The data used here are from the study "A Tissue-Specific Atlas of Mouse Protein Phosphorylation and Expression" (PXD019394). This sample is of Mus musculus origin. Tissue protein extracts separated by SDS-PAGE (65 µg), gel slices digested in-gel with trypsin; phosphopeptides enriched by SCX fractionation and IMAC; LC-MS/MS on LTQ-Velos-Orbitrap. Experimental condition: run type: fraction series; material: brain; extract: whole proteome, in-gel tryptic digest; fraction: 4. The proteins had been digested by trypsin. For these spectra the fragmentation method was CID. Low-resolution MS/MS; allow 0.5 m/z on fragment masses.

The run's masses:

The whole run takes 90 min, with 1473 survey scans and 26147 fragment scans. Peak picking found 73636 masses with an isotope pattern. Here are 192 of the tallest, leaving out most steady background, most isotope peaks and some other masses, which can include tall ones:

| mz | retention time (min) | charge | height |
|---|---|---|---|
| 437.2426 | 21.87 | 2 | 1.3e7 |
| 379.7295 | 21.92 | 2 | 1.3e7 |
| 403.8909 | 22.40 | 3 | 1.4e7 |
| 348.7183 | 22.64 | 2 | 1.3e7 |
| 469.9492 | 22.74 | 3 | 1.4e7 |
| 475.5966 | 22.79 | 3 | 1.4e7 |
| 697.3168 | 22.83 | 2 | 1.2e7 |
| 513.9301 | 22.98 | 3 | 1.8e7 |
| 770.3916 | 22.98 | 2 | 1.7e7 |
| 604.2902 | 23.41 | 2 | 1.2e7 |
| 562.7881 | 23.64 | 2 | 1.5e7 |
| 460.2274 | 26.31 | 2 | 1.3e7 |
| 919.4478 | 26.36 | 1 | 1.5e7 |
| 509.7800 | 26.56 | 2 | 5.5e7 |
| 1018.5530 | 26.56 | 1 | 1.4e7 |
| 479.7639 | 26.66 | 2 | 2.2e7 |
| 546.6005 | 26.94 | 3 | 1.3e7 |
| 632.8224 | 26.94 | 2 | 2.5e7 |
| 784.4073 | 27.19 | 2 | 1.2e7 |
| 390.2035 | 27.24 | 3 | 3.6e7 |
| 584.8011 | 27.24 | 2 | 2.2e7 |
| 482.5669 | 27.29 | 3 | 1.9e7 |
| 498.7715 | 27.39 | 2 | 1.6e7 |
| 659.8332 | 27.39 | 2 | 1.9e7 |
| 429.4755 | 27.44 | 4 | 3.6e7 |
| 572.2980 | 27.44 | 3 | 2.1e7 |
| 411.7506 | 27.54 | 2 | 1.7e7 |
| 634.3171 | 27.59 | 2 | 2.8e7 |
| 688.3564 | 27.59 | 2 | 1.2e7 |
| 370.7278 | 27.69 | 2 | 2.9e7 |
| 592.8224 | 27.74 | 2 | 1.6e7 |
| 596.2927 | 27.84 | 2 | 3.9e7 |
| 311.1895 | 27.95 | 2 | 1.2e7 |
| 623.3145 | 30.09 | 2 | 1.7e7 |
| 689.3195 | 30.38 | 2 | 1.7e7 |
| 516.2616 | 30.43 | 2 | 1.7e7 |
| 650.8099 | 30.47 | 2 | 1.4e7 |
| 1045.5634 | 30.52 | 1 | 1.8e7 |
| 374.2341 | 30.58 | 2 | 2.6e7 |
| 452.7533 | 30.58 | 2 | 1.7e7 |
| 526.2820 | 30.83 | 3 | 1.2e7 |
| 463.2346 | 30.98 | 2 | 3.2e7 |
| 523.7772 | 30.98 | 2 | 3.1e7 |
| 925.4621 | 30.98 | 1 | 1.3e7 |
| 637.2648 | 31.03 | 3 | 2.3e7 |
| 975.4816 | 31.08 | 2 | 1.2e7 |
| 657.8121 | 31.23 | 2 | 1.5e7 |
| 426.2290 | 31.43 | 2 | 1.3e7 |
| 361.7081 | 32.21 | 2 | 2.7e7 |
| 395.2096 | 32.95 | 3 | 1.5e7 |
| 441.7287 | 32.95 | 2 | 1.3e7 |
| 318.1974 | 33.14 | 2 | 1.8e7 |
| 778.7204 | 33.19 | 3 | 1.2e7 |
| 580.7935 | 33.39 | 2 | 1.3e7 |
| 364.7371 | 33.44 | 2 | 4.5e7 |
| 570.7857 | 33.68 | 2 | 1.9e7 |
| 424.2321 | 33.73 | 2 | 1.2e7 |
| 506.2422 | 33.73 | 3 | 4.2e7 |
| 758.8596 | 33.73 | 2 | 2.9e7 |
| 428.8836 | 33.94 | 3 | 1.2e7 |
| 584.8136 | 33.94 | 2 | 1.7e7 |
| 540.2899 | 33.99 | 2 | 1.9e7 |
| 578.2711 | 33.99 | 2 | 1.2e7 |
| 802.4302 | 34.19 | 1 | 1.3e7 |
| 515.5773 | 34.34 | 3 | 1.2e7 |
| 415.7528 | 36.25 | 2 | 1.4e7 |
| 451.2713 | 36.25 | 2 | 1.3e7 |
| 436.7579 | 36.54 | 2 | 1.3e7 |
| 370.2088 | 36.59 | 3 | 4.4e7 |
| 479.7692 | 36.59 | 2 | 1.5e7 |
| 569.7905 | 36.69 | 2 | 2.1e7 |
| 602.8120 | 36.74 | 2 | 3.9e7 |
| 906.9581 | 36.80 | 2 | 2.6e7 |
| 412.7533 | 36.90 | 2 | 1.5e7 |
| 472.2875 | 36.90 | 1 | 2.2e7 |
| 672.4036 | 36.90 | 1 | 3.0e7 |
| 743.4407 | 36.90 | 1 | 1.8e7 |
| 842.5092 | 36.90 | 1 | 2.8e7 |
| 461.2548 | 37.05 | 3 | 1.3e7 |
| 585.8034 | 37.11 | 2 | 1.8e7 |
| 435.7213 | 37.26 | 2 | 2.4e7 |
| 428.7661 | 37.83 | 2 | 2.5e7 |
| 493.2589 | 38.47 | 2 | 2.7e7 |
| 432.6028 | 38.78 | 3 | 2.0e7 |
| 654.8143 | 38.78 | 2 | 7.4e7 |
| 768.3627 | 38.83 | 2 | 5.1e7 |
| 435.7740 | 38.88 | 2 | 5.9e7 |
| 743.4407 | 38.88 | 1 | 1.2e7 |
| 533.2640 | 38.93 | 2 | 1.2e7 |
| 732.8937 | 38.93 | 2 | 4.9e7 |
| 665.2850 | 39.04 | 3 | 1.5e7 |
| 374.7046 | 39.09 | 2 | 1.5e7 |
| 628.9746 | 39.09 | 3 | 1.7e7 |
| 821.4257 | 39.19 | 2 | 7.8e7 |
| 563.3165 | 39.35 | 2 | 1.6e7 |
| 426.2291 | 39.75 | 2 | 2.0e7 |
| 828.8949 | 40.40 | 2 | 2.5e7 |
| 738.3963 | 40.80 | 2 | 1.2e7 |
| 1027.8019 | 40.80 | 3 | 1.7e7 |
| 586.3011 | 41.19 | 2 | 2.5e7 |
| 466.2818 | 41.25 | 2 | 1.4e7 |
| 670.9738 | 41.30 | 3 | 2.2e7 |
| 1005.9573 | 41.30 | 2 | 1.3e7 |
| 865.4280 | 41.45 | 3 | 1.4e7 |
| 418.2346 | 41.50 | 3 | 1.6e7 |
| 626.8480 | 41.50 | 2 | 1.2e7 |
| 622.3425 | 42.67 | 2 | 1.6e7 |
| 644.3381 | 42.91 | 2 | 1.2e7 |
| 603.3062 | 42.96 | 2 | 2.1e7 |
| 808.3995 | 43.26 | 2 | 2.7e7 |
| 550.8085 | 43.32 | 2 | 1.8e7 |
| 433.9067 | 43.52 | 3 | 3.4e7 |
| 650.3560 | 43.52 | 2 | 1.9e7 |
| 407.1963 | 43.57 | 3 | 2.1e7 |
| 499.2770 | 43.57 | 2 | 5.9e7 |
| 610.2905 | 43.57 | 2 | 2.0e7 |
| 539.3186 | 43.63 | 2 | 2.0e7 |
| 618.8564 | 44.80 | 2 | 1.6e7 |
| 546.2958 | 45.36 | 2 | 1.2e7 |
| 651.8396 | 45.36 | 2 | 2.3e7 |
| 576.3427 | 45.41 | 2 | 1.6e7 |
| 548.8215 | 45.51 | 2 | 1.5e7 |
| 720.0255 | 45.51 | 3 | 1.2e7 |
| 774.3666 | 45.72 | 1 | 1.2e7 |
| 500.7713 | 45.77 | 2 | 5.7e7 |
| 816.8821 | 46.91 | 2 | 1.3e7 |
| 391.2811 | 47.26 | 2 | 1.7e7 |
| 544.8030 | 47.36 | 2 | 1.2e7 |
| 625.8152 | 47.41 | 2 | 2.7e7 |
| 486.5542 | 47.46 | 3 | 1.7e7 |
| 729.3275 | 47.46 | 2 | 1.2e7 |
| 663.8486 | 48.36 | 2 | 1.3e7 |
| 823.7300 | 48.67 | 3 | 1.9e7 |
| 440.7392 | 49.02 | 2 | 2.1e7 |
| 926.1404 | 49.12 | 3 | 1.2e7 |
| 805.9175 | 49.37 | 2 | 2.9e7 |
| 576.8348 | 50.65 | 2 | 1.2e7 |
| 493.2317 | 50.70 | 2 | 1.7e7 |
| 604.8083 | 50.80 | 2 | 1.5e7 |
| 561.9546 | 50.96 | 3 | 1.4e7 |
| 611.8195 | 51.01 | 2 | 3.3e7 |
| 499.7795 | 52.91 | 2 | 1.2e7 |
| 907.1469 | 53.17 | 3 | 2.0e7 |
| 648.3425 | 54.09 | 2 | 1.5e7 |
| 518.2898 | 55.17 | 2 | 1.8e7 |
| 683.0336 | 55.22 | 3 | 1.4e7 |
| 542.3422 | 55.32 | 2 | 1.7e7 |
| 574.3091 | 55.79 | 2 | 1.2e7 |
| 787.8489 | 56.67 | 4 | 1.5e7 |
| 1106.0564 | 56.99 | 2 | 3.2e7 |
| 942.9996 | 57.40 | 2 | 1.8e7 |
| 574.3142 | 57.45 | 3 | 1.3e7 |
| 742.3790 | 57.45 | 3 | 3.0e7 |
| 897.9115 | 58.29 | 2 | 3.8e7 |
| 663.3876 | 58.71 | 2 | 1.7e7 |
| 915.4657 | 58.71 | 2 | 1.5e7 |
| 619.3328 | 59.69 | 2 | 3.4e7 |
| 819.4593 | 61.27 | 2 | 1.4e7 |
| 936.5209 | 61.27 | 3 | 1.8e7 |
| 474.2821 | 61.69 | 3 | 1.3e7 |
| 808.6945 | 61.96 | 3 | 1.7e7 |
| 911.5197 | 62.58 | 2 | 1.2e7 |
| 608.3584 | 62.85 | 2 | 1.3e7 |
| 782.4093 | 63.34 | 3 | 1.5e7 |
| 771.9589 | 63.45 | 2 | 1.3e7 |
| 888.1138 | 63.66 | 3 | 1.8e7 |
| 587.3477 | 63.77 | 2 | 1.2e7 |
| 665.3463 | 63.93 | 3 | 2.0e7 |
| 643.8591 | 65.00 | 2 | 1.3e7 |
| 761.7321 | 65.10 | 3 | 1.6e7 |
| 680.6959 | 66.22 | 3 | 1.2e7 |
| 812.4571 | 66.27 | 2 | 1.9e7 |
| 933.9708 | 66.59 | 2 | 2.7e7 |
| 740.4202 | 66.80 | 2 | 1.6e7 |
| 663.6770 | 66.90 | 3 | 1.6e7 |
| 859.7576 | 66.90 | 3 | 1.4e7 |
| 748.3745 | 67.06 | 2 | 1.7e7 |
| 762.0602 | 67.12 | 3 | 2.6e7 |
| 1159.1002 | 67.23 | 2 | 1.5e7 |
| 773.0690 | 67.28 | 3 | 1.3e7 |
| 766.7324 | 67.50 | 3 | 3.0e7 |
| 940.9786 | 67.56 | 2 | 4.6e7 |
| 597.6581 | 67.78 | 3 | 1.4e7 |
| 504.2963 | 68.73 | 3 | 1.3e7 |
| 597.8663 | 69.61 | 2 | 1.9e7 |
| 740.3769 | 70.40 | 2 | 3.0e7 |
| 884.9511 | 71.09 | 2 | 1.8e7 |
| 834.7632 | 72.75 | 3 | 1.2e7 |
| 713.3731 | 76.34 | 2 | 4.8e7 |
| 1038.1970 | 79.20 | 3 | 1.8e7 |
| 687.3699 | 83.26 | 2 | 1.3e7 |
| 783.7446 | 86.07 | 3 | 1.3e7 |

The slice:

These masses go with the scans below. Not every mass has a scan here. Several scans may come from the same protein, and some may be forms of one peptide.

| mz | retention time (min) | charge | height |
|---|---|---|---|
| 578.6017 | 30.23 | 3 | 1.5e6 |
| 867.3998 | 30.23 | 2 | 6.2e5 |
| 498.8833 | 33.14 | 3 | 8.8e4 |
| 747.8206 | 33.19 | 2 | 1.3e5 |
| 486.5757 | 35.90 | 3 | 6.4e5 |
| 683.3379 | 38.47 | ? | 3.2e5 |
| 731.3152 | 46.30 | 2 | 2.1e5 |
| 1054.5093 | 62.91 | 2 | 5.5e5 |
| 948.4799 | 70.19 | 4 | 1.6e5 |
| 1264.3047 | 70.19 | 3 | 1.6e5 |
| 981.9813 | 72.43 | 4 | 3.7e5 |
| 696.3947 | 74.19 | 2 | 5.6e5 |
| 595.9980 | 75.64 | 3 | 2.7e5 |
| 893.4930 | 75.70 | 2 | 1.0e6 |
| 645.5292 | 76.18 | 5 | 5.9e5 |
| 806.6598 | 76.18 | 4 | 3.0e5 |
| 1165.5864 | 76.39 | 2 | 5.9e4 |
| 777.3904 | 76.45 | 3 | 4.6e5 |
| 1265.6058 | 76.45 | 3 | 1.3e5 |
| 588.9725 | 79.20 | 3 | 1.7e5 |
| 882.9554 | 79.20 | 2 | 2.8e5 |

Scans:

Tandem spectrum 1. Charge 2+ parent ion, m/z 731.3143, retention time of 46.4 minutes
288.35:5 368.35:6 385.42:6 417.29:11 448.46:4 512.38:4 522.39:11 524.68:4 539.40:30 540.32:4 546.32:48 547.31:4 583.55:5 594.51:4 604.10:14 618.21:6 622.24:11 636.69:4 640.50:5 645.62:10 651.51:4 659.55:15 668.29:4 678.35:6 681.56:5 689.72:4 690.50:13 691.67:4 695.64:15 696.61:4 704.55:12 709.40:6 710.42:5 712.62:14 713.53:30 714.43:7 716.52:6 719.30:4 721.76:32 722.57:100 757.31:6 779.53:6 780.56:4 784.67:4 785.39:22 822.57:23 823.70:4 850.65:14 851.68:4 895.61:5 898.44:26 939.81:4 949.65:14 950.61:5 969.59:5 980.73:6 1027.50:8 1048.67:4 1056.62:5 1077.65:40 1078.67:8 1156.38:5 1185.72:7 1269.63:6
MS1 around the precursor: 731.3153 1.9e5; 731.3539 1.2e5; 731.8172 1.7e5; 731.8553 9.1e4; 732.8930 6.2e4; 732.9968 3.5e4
Proposed peptides:
#1 EM[Oxidation]ESM[Oxidation]YIEELR [0.99]
Protein: Calcium-dependent secretion activator 2 (Cadps2, Q8BYR5)
Interpreted peaks: 288.35 = y2+, 417.29 = y3+, 546.32 = y4+, 547.31 = y4+ 13C, 622.24 = b5-H2O+, 640.50 = b5+, 659.55 = y5+, 722.57 = p-H2O++, 785.39 = b6-H2O+, 822.57 = y6+, 823.70 = y6+ 13C, 898.44 = b7-H2O+, 969.59 = y7+, 1027.50 = b8-H2O+, 1056.62 = y8+, 1156.38 = b9-H2O+, 1185.72 = y9+, 1269.63 = b10-H2O+

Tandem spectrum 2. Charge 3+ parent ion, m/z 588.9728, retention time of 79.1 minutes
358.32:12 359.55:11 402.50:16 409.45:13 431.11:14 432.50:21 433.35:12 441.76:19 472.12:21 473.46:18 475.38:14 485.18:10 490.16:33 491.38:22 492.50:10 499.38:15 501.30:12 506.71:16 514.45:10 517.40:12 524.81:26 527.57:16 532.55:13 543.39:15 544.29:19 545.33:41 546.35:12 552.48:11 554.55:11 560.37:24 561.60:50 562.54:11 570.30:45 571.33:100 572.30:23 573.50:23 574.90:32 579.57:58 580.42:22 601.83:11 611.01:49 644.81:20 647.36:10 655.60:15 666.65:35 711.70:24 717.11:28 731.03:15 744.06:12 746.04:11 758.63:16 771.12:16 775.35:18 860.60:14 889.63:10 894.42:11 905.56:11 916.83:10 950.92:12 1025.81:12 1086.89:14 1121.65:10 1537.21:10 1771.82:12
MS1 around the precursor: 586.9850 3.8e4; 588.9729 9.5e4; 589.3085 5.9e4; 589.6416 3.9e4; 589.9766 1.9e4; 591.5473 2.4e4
Proposed peptides:
#1 IPASVC[Carbamidomethyl]TMFNVLVDAK [0.90]
Protein: Calcium-dependent secretion activator 2 (Cadps2, Q8BYR5)
Interpreted peaks: 431.11 = b8++, 432.50 = y4+, 527.57 = y5-H2O+, 545.33 = y5+, 546.35 = y5+ 13C, 552.48 = b10-H2O++, 561.60 = b10++, 611.01 = b11++, 644.81 = y6+, 717.11 = b13++, 758.63 = y7+, 860.60 = b8+, 905.56 = y8+, 1121.65 = b10+

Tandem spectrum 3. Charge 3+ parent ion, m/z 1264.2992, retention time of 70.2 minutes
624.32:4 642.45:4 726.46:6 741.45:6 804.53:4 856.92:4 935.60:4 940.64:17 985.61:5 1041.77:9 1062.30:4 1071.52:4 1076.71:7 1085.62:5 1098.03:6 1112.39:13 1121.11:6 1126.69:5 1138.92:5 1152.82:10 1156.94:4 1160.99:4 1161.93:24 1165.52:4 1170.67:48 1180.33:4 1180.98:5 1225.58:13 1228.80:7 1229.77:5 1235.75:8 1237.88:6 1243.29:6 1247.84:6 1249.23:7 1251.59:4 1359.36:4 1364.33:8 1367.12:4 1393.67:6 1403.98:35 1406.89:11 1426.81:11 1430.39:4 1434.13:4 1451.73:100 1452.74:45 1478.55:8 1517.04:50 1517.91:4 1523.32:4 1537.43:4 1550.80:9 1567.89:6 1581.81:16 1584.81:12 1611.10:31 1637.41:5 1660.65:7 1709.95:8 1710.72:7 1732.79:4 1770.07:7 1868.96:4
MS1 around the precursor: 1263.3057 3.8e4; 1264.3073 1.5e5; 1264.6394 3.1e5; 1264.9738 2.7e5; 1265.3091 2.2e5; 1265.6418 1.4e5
Proposed peptides:
#1 EAATVVSTPEPPKPPPQEQWAVPVDVTSPVGDFYR [0.90]
Protein: Superkiller complex protein 2 (Skic2, Q6NZR5)
Interpreted peaks: 726.46 = y13++, 741.45 = b8-H2O+, 940.64 = y8+, 985.61 = b10+, 1041.77 = y9+, 1085.62 = b20++, 1112.39 = b21-H2O++, 1121.11 = b21++, 1161.93 = b22-H2O++, 1170.67 = b22++, 1403.98 = y25++, 1451.73 = y13+, 1452.74 = y13+ 13C, 1517.04 = y27++, 1550.80 = y14+, 1581.81 = b16-NH3+, 1611.10 = y29++, 1660.65 = y30++

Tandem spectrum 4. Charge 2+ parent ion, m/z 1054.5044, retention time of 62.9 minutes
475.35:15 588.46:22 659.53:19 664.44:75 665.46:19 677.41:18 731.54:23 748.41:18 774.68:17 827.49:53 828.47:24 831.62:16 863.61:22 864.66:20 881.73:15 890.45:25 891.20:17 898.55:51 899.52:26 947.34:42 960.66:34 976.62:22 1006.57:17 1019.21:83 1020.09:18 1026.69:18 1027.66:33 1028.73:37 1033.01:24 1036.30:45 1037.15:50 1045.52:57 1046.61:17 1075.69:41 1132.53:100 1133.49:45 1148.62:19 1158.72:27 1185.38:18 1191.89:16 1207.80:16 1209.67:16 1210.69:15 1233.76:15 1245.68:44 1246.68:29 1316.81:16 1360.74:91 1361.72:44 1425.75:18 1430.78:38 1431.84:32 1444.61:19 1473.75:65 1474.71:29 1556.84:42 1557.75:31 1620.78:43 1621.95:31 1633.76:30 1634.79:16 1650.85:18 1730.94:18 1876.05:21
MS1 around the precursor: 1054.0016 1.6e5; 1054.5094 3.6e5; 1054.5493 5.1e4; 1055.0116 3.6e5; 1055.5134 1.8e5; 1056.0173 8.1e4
Proposed peptides:
#1 SQNSAFLDLGDENEIQLSK [0.90]
Protein: Calcium-dependent secretion activator 2 (Cadps2, Q8BYR5)
Interpreted peaks: 475.35 = y4+, 588.46 = y5+, 731.54 = b7-NH3+, 748.41 = b7+, 831.62 = y7+, 863.61 = b8+, 947.34 = y17++, 960.66 = y8+, 976.62 = b9+, 1045.52 = p-H2O++, 1075.69 = y9+, 1132.53 = y10+, 1133.49 = y10+ 13C, 1148.62 = b11+, 1245.68 = y11+, 1246.68 = y11+ 13C, 1360.74 = y12+, 1361.72 = y12+ 13C, 1473.75 = y13+, 1474.71 = y13+ 13C, 1620.78 = y14+, 1621.95 = y14+ 13C, 1633.76 = b15+, 1634.79 = b15+ 13C

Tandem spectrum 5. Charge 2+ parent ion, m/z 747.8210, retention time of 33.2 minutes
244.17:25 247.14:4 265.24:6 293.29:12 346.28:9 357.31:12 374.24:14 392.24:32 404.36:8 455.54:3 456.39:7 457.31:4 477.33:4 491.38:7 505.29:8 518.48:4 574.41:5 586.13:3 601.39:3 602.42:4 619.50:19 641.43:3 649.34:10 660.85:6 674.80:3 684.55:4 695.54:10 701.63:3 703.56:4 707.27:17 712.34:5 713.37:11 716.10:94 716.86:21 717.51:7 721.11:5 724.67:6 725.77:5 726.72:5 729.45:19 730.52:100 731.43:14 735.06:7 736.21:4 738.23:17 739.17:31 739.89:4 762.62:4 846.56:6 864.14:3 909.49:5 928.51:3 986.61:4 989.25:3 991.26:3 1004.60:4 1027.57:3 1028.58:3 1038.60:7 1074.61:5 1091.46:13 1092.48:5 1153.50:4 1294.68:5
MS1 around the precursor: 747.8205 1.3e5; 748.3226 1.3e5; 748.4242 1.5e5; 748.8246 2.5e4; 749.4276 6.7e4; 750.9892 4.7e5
Proposed peptides:
#1 HGM[Oxidation]DEFISASPC[Carbamidomethyl]K [0.90]
Protein: Calcium-dependent secretion activator 2 (Cadps2, Q8BYR5)
Interpreted peaks: 404.36 = y3+, 455.54 = y8++, 491.38 = y4+, 586.13 = b5+, 649.34 = y6+, 739.17 = p-H2O++, 762.62 = y7+, 846.56 = b7+, 909.49 = y8+, 986.61 = b9-H2O+, 1004.60 = b9+, 1038.60 = y9+, 1091.46 = b10+, 1092.48 = b10+ 13C, 1153.50 = y10+

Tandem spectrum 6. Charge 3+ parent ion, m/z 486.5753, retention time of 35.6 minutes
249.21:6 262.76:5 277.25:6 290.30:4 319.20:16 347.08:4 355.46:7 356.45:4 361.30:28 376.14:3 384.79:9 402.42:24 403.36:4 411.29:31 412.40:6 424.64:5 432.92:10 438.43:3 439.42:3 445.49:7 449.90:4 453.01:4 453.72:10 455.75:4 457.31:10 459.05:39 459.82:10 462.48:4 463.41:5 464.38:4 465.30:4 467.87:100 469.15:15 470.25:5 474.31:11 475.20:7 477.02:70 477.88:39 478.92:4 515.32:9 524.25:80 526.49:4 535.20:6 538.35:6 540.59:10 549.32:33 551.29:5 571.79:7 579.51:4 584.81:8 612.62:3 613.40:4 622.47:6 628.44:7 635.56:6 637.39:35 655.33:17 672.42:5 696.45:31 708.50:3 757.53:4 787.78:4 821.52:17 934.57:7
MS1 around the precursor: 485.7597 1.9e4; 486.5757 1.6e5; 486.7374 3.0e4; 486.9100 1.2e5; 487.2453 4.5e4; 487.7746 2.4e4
Proposed peptides:
#1 GGALHADAQLYADR [0.99]
Protein: Calcium-dependent secretion activator 2 (Cadps2, Q8BYR5)
Interpreted peaks: 290.30 = y2+, 319.20 = y5++, 361.30 = y3+, 402.42 = b9-H2O++, 411.29 = b9++, 459.05 = b10-H2O++, 467.87 = b10++ or y13+++, 524.25 = y4+, 540.59 = b11-H2O++, 549.32 = b11++, 622.47 = b7+, 637.39 = y5+, 672.42 = y12++, 821.52 = b9+, 934.57 = b10+

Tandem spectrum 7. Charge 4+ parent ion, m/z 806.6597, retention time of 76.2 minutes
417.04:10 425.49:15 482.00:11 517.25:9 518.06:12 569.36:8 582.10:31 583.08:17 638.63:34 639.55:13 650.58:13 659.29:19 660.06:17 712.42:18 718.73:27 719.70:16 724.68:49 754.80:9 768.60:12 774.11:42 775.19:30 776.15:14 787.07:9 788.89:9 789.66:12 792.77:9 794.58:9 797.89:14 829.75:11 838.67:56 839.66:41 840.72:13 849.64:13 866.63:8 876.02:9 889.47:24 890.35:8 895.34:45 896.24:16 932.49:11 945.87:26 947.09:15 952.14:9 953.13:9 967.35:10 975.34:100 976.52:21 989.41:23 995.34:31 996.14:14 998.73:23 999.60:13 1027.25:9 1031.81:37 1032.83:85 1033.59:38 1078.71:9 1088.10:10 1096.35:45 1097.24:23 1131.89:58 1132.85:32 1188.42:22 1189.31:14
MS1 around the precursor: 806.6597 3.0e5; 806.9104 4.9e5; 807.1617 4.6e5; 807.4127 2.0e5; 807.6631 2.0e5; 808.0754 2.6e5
Proposed peptides:
#1 KLEEVLHLAELC[Carbamidomethyl]IEVLQQNEEHHAEGR [0.99]
Protein: Calcium-dependent secretion activator 2 (Cadps2, Q8BYR5)
Interpreted peaks: 425.49 = b7++, 482.00 = b8++, 517.25 = b9++ or b13+++, 569.36 = y5+, 582.10 = b10++, 638.63 = b11++, 650.58 = y16+++, 712.42 = b6+, 774.11 = y13++, 838.67 = y14++, 849.64 = b7+, 876.02 = y22+++, 895.34 = y15++, 975.34 = y16++, 1031.81 = y17++, 1032.83 = y26+++, 1096.35 = y18++, 1131.89 = y19++, 1188.42 = y20++ or y10-H2O+

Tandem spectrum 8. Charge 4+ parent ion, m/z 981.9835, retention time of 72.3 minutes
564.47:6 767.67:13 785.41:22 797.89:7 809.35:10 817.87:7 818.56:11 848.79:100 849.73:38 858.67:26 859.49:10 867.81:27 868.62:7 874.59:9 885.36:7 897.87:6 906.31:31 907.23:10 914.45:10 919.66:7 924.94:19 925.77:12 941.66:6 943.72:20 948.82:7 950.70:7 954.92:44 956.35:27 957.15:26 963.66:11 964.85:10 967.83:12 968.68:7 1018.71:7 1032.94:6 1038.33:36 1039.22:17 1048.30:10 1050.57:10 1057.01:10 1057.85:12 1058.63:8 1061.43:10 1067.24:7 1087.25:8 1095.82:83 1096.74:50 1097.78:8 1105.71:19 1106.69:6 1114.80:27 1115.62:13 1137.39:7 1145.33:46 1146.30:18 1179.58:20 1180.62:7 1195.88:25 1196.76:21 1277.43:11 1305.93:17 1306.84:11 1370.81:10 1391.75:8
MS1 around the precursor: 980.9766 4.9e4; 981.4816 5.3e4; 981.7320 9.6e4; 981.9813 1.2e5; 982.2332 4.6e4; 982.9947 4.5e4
Proposed peptides:
#1 KSEPQELMQLEGYTVDYTDPHPGLQGGQVFFN[Deamidated]AVK with an M+1 precursor [0.55]
#2 KSEPQELMQLEGYTVDYTDPHPGLQGGQ[Deamidated]VFFNAVK with an M+1 precursor [0.15]
#3 KSEPQELMQLEGYTVDYTDPHPGLQGGQVFFNAVK with an M+2 precursor [0.15]
A deamidated peptide is hard to tell from a heavier isotope of the unmodified one.
Protein: Calcium-dependent secretion activator 2 (Cadps2, Q8BYR5)
Interpreted peaks (best match): 767.67 = b13++, 797.89 = y22+++, 817.87 = b14++, 906.31 = y17++, 914.45 = y25+++, 924.94 = b16++, 1038.33 = y28+++ or y19++, 1050.57 = y10-NH3+, 1057.01 = b18++, 1095.82 = y20++, 1105.71 = b19-H2O++, 1114.80 = b19++, 1145.33 = y21++, 1370.81 = y25++ or b12+

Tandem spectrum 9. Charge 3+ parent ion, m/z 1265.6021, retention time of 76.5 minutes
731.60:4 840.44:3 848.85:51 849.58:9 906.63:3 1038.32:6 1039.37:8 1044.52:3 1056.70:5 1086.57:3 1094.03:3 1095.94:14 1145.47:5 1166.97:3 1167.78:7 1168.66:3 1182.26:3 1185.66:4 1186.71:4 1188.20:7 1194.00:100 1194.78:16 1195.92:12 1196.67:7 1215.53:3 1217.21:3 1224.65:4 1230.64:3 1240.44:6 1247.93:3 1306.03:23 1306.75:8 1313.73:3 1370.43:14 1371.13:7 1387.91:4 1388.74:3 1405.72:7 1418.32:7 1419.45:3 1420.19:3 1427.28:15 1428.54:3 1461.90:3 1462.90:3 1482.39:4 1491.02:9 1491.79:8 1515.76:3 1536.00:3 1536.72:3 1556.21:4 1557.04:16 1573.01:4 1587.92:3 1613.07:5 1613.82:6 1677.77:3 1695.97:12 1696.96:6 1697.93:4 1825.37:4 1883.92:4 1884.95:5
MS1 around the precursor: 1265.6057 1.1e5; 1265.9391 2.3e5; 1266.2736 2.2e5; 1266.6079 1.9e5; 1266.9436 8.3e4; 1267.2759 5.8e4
Proposed peptides:
#1 SEPQELMQLEGYTVDYTDPHPGLQGGQVFFNAVK [0.90]
Protein: Calcium-dependent secretion activator 2 (Cadps2, Q8BYR5)
Interpreted peaks: 848.85 = y16++, 1039.37 = b9-NH3+, 1056.70 = b9+, 1095.94 = y20++, 1185.66 = b10+, 1186.71 = b10+ 13C, 1194.00 = y32+++, 1224.65 = b11-H2O+, 1306.03 = y24++, 1370.43 = y25++, 1405.72 = b12+, 1461.90 = y14+, 1462.90 = y14+ 13C, 1491.02 = y27++, 1536.00 = b28++, 1613.07 = y29++, 1695.97 = y16+, 1696.96 = y16+ 13C, 1883.92 = b16+, 1884.95 = b16+ 13C

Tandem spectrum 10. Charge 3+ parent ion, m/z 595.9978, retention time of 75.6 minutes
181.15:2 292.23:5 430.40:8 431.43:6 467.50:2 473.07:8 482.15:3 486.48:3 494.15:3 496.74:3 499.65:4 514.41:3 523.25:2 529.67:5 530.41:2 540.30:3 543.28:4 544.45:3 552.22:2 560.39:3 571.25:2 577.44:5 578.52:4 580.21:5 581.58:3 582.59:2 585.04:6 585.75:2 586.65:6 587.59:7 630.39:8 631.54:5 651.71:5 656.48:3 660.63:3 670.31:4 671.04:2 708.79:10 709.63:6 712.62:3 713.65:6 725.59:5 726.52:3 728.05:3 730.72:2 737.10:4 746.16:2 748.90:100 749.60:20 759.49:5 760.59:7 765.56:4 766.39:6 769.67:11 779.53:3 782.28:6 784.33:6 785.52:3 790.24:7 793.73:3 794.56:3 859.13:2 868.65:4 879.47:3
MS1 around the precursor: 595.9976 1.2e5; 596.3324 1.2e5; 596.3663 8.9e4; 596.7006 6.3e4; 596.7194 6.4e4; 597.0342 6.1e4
Proposed peptides:
#1 ASVNLLMANLESLPVSK [0.90]
Protein: Calcium-dependent secretion activator 2 (Cadps2, Q8BYR5)
Interpreted peaks: 430.40 = y4+, 543.28 = y5+, 630.39 = y6+, 759.49 = y7+

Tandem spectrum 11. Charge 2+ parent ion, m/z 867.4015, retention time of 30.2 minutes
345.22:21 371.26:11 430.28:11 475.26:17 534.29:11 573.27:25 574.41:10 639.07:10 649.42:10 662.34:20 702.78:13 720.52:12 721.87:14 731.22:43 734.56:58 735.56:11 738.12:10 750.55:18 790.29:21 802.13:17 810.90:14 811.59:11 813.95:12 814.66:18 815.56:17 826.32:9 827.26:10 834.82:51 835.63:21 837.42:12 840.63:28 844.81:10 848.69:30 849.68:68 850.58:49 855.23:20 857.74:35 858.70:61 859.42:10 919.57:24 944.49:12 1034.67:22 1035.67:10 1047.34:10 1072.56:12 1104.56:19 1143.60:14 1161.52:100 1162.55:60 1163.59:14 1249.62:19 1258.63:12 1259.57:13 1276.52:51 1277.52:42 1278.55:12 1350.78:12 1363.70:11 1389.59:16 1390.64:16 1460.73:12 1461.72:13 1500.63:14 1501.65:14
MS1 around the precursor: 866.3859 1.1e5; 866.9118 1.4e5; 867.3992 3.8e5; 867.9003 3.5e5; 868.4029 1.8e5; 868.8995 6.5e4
Proposed peptides:
#1 LC[Carbamidomethyl]ALDGGQEQQYHSK [0.99]
Protein: Calcium-dependent secretion activator 2 (Cadps2, Q8BYR5)
Interpreted peaks: 345.22 = b3+, 371.26 = y3+, 430.28 = a4+, 534.29 = y4+, 573.27 = b5+, 574.41 = b5+ 13C, 639.07 = y11++, 662.34 = y5+, 731.22 = y13++, 790.29 = y6+, 810.90 = y14++, 858.70 = p-H2O++, 919.57 = y7+, 944.49 = b9+, 1072.56 = b10+, 1104.56 = y9+, 1161.52 = y10+, 1162.55 = y10+ 13C, 1259.57 = y11-NH3+, 1276.52 = y11+, 1277.52 = y11+ 13C, 1363.70 = b12+, 1389.59 = y12+, 1390.64 = y12+ 13C, 1460.73 = y13+, 1461.72 = y13+ 13C, 1500.63 = b13+, 1501.65 = b13+ 13C

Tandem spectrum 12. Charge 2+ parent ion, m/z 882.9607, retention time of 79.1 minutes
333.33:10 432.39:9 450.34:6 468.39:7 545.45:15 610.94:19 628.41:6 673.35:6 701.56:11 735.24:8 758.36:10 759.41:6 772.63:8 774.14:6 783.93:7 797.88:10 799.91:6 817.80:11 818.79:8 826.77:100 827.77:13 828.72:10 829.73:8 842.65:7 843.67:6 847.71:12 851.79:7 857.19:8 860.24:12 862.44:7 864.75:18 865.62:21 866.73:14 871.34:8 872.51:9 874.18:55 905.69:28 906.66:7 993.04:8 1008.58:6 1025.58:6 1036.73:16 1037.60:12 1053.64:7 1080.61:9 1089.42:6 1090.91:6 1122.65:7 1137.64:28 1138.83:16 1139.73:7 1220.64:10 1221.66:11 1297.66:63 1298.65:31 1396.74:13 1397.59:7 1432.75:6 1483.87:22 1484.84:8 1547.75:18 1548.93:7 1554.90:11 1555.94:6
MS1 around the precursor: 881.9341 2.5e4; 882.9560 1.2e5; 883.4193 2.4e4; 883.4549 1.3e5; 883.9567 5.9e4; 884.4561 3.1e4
Same neutral mass as scan 2, at another charge and at about the same time. Recurring here: that scan's y4+, y5+, y7+ and y8+.
Proposed peptides:
#1 IPASVC[Carbamidomethyl]TMFNVLVDAK [0.90]
Protein: Calcium-dependent secretion activator 2 (Cadps2, Q8BYR5)
Interpreted peaks: 333.33 = y3+, 432.39 = y4+, 450.34 = b5-H2O+, 468.39 = b5+, 545.45 = y5+, 628.41 = b6+, 701.56 = a7+, 758.36 = y7+, 759.41 = y7+ 13C, 826.77 = y15++, 842.65 = b8-H2O+, 874.18 = p-H2O++, 905.69 = y8+, 906.66 = y8+ 13C, 1036.73 = y9+, 1037.60 = y9+ 13C, 1137.64 = y10+, 1138.83 = y10+ 13C, 1220.64 = b11+, 1297.66 = y11+, 1298.65 = y11+ 13C, 1396.74 = y12+, 1397.59 = y12+ 13C, 1432.75 = b13+, 1483.87 = y13+, 1484.84 = y13+ 13C, 1547.75 = b14+, 1548.93 = b14+ 13C, 1554.90 = y14+, 1555.94 = y14+ 13C

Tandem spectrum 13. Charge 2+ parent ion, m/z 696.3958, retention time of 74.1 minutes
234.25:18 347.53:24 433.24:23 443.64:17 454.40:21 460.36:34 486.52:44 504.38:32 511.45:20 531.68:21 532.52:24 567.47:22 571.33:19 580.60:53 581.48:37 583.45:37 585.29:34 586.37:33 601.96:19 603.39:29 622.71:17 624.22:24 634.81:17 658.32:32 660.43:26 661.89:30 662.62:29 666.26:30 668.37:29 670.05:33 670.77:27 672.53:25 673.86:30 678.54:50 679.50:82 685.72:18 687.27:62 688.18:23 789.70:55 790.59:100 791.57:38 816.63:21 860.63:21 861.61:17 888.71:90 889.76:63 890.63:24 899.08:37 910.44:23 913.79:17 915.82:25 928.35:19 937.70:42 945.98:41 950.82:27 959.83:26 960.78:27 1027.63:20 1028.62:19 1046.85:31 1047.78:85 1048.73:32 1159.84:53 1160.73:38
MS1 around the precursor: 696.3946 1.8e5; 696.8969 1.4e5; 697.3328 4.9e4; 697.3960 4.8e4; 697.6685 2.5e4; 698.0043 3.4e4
Proposed peptides:
#1 MTLSAVSELILSK [0.99]
Protein: Calcium-dependent secretion activator 2 (Cadps2, Q8BYR5)
Interpreted peaks: 234.25 = y2+, 347.53 = y3+, 433.24 = b4+, 460.36 = y4+, 504.38 = b5+, 580.60 = y11++, 603.39 = b6+, 672.53 = b7-H2O+, 687.27 = p-H2O++, 789.70 = y7+, 888.71 = y8+, 889.76 = y8+ 13C, 959.83 = y9+, 1027.63 = b10-H2O+, 1046.85 = y10+, 1159.84 = y11+, 1160.73 = y11+ 13C

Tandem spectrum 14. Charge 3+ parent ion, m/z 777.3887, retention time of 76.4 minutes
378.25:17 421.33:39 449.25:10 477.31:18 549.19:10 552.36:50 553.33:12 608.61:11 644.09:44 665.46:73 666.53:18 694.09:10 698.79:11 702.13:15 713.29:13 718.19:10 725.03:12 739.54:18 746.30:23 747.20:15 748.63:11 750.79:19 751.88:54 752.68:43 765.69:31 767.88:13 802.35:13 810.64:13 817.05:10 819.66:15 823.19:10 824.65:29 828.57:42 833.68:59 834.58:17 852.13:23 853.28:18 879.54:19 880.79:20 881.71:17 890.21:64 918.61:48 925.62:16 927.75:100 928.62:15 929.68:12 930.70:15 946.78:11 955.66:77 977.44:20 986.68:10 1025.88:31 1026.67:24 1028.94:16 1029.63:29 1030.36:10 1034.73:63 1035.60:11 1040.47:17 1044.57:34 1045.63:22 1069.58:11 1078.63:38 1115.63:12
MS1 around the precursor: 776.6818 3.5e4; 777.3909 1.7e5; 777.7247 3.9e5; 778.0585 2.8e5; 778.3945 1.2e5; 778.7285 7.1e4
Proposed peptides:
#1 YVDVPKPGMDLADTYIMFVR [0.99]
Protein: Calcium-dependent secretion activator 2 (Cadps2, Q8BYR5)
Interpreted peaks: 378.25 = b3+, 421.33 = y3+, 477.31 = b4+, 552.36 = y4+, 553.33 = y4+ 13C, 608.61 = b11++, 644.09 = b12++, 665.46 = y5+, 666.53 = y5+ 13C, 751.88 = b14++, 828.57 = y6+, 833.68 = b15++, 890.21 = b16++, 927.75 = y16++, 955.66 = b17++, 1034.73 = y18++, 1044.57 = y8+, 1045.63 = y8+ 13C, 1069.58 = b19-H2O++, 1078.63 = b19++, 1115.63 = y9+

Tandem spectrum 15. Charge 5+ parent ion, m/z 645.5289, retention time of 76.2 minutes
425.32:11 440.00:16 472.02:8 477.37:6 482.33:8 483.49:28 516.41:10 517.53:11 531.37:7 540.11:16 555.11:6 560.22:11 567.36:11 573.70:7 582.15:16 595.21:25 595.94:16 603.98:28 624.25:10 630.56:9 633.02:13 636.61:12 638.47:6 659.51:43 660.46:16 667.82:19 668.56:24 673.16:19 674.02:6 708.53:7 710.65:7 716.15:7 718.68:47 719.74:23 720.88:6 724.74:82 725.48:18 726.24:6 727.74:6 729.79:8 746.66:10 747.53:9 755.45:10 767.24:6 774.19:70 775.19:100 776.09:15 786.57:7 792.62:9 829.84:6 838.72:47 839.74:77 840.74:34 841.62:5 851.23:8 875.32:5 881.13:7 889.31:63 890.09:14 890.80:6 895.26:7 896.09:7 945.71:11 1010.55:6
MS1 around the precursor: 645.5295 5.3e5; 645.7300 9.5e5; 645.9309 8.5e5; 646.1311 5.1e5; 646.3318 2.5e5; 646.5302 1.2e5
The same neutral mass as scan 7, at another charge and at about the same time. The peaks in common include scan 7's b7++, b11++, y13++ and y14++.
Proposed peptides:
#1 KLEEVLHLAELC[Carbamidomethyl]IEVLQQNEEHHAEGR [0.99]
Protein: Calcium-dependent secretion activator 2 (Cadps2, Q8BYR5)
Interpreted peaks: 425.32 = b7++, 516.41 = y13+++, 517.53 = b9++, 560.22 = b14+++, 603.98 = y10++, 638.47 = b11++, 718.68 = b12++, 774.19 = y13++, 775.19 = b13++, 792.62 = y20+++, 838.72 = y14++, 839.74 = b14++, 889.31 = b15++, 945.71 = b16++

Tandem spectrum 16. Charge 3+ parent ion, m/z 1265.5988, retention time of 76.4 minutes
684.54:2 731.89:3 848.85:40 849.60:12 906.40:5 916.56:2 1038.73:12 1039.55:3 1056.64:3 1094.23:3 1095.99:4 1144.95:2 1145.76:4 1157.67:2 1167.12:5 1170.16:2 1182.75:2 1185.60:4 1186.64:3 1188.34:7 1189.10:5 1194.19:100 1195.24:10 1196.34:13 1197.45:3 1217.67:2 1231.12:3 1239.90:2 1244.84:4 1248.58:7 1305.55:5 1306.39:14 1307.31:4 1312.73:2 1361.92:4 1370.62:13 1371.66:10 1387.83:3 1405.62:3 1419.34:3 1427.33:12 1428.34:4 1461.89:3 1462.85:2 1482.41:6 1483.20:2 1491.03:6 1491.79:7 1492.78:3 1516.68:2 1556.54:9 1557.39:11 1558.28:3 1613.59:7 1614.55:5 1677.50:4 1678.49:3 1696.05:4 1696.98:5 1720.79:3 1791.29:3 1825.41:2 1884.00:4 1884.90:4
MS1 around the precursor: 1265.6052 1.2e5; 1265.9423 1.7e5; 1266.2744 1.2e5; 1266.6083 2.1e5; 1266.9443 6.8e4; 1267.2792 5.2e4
The same precursor as scan 9 and at about the same time. The peaks in common include scan 9's b10+, b12+, b16+, y14+, y16+, y16++, y24++ and y25++.
Proposed peptides:
#1 SEPQELMQLEGYTVDYTDPHPGLQGGQVFFNAVK [0.90]
Protein: Calcium-dependent secretion activator 2 (Cadps2, Q8BYR5)
Interpreted peaks: 848.85 = y16++, 1056.64 = b9+, 1185.60 = b10+, 1186.64 = b10+ 13C, 1244.84 = b22++, 1305.55 = y24++, 1370.62 = y25++, 1405.62 = b12+, 1461.89 = y14+, 1462.85 = y14+ 13C, 1556.54 = y28++, 1677.50 = y30++, 1696.05 = y16+, 1696.98 = y16+ 13C, 1720.79 = b15+, 1884.00 = b16+, 1884.90 = b16+ 13C

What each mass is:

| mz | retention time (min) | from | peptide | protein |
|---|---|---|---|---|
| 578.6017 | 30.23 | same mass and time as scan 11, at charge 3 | LC[Carbamidomethyl]ALDGGQEQQYHSK | Cadps2 |
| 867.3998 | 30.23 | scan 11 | LC[Carbamidomethyl]ALDGGQEQQYHSK | Cadps2 |
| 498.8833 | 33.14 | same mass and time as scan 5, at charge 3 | HGM[Oxidation]DEFISASPC[Carbamidomethyl]K | Cadps2 |
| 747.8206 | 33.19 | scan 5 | HGM[Oxidation]DEFISASPC[Carbamidomethyl]K | Cadps2 |
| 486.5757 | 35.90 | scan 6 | GGALHADAQLYADR | Cadps2 |
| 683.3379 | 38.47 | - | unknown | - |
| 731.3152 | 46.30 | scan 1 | EM[Oxidation]ESM[Oxidation]YIEELR | Cadps2 |
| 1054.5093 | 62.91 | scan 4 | SQNSAFLDLGDENEIQLSK | Cadps2 |
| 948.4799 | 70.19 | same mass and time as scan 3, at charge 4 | EAATVVSTPEPPKPPPQEQWAVPVDVTSPVGDFYR | Skic2 |
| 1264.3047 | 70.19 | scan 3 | EAATVVSTPEPPKPPPQEQWAVPVDVTSPVGDFYR | Skic2 |
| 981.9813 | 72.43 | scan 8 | KSEPQELMQLEGYTVDYTDPHPGLQGGQVFFN[Deamidated]AVK with an M+1 precursor (uncertain) | Cadps2 |
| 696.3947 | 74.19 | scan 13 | MTLSAVSELILSK | Cadps2 |
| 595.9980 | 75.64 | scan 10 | ASVNLLMANLESLPVSK | Cadps2 |
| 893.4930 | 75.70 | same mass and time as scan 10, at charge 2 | ASVNLLMANLESLPVSK | Cadps2 |
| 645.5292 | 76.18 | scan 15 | KLEEVLHLAELC[Carbamidomethyl]IEVLQQNEEHHAEGR | Cadps2 |
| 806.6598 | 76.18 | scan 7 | KLEEVLHLAELC[Carbamidomethyl]IEVLQQNEEHHAEGR | Cadps2 |
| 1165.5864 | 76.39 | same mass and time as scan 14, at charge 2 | YVDVPKPGMDLADTYIMFVR | Cadps2 |
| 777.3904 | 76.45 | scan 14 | YVDVPKPGMDLADTYIMFVR | Cadps2 |
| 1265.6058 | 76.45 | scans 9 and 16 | SEPQELMQLEGYTVDYTDPHPGLQGGQVFFNAVK | Cadps2 |
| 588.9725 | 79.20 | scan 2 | IPASVC[Carbamidomethyl]TMFNVLVDAK | Cadps2 |
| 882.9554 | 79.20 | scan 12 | IPASVC[Carbamidomethyl]TMFNVLVDAK | Cadps2 |

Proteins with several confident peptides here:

- Scans 1, 2, 4, 5, 6, 7, 8, 9, 10, 11, 12, 13, 14, 15 and 16: 12 peptides of Calcium-dependent secretion activator 2 (Cadps2, Q8BYR5). These scans cover residues 227-239, 303-330, 343-361, 533-567, 612-625, 629-641, 837-863, 1076-1091, 1097-1111 and 1165-1184 of its 1297 residues.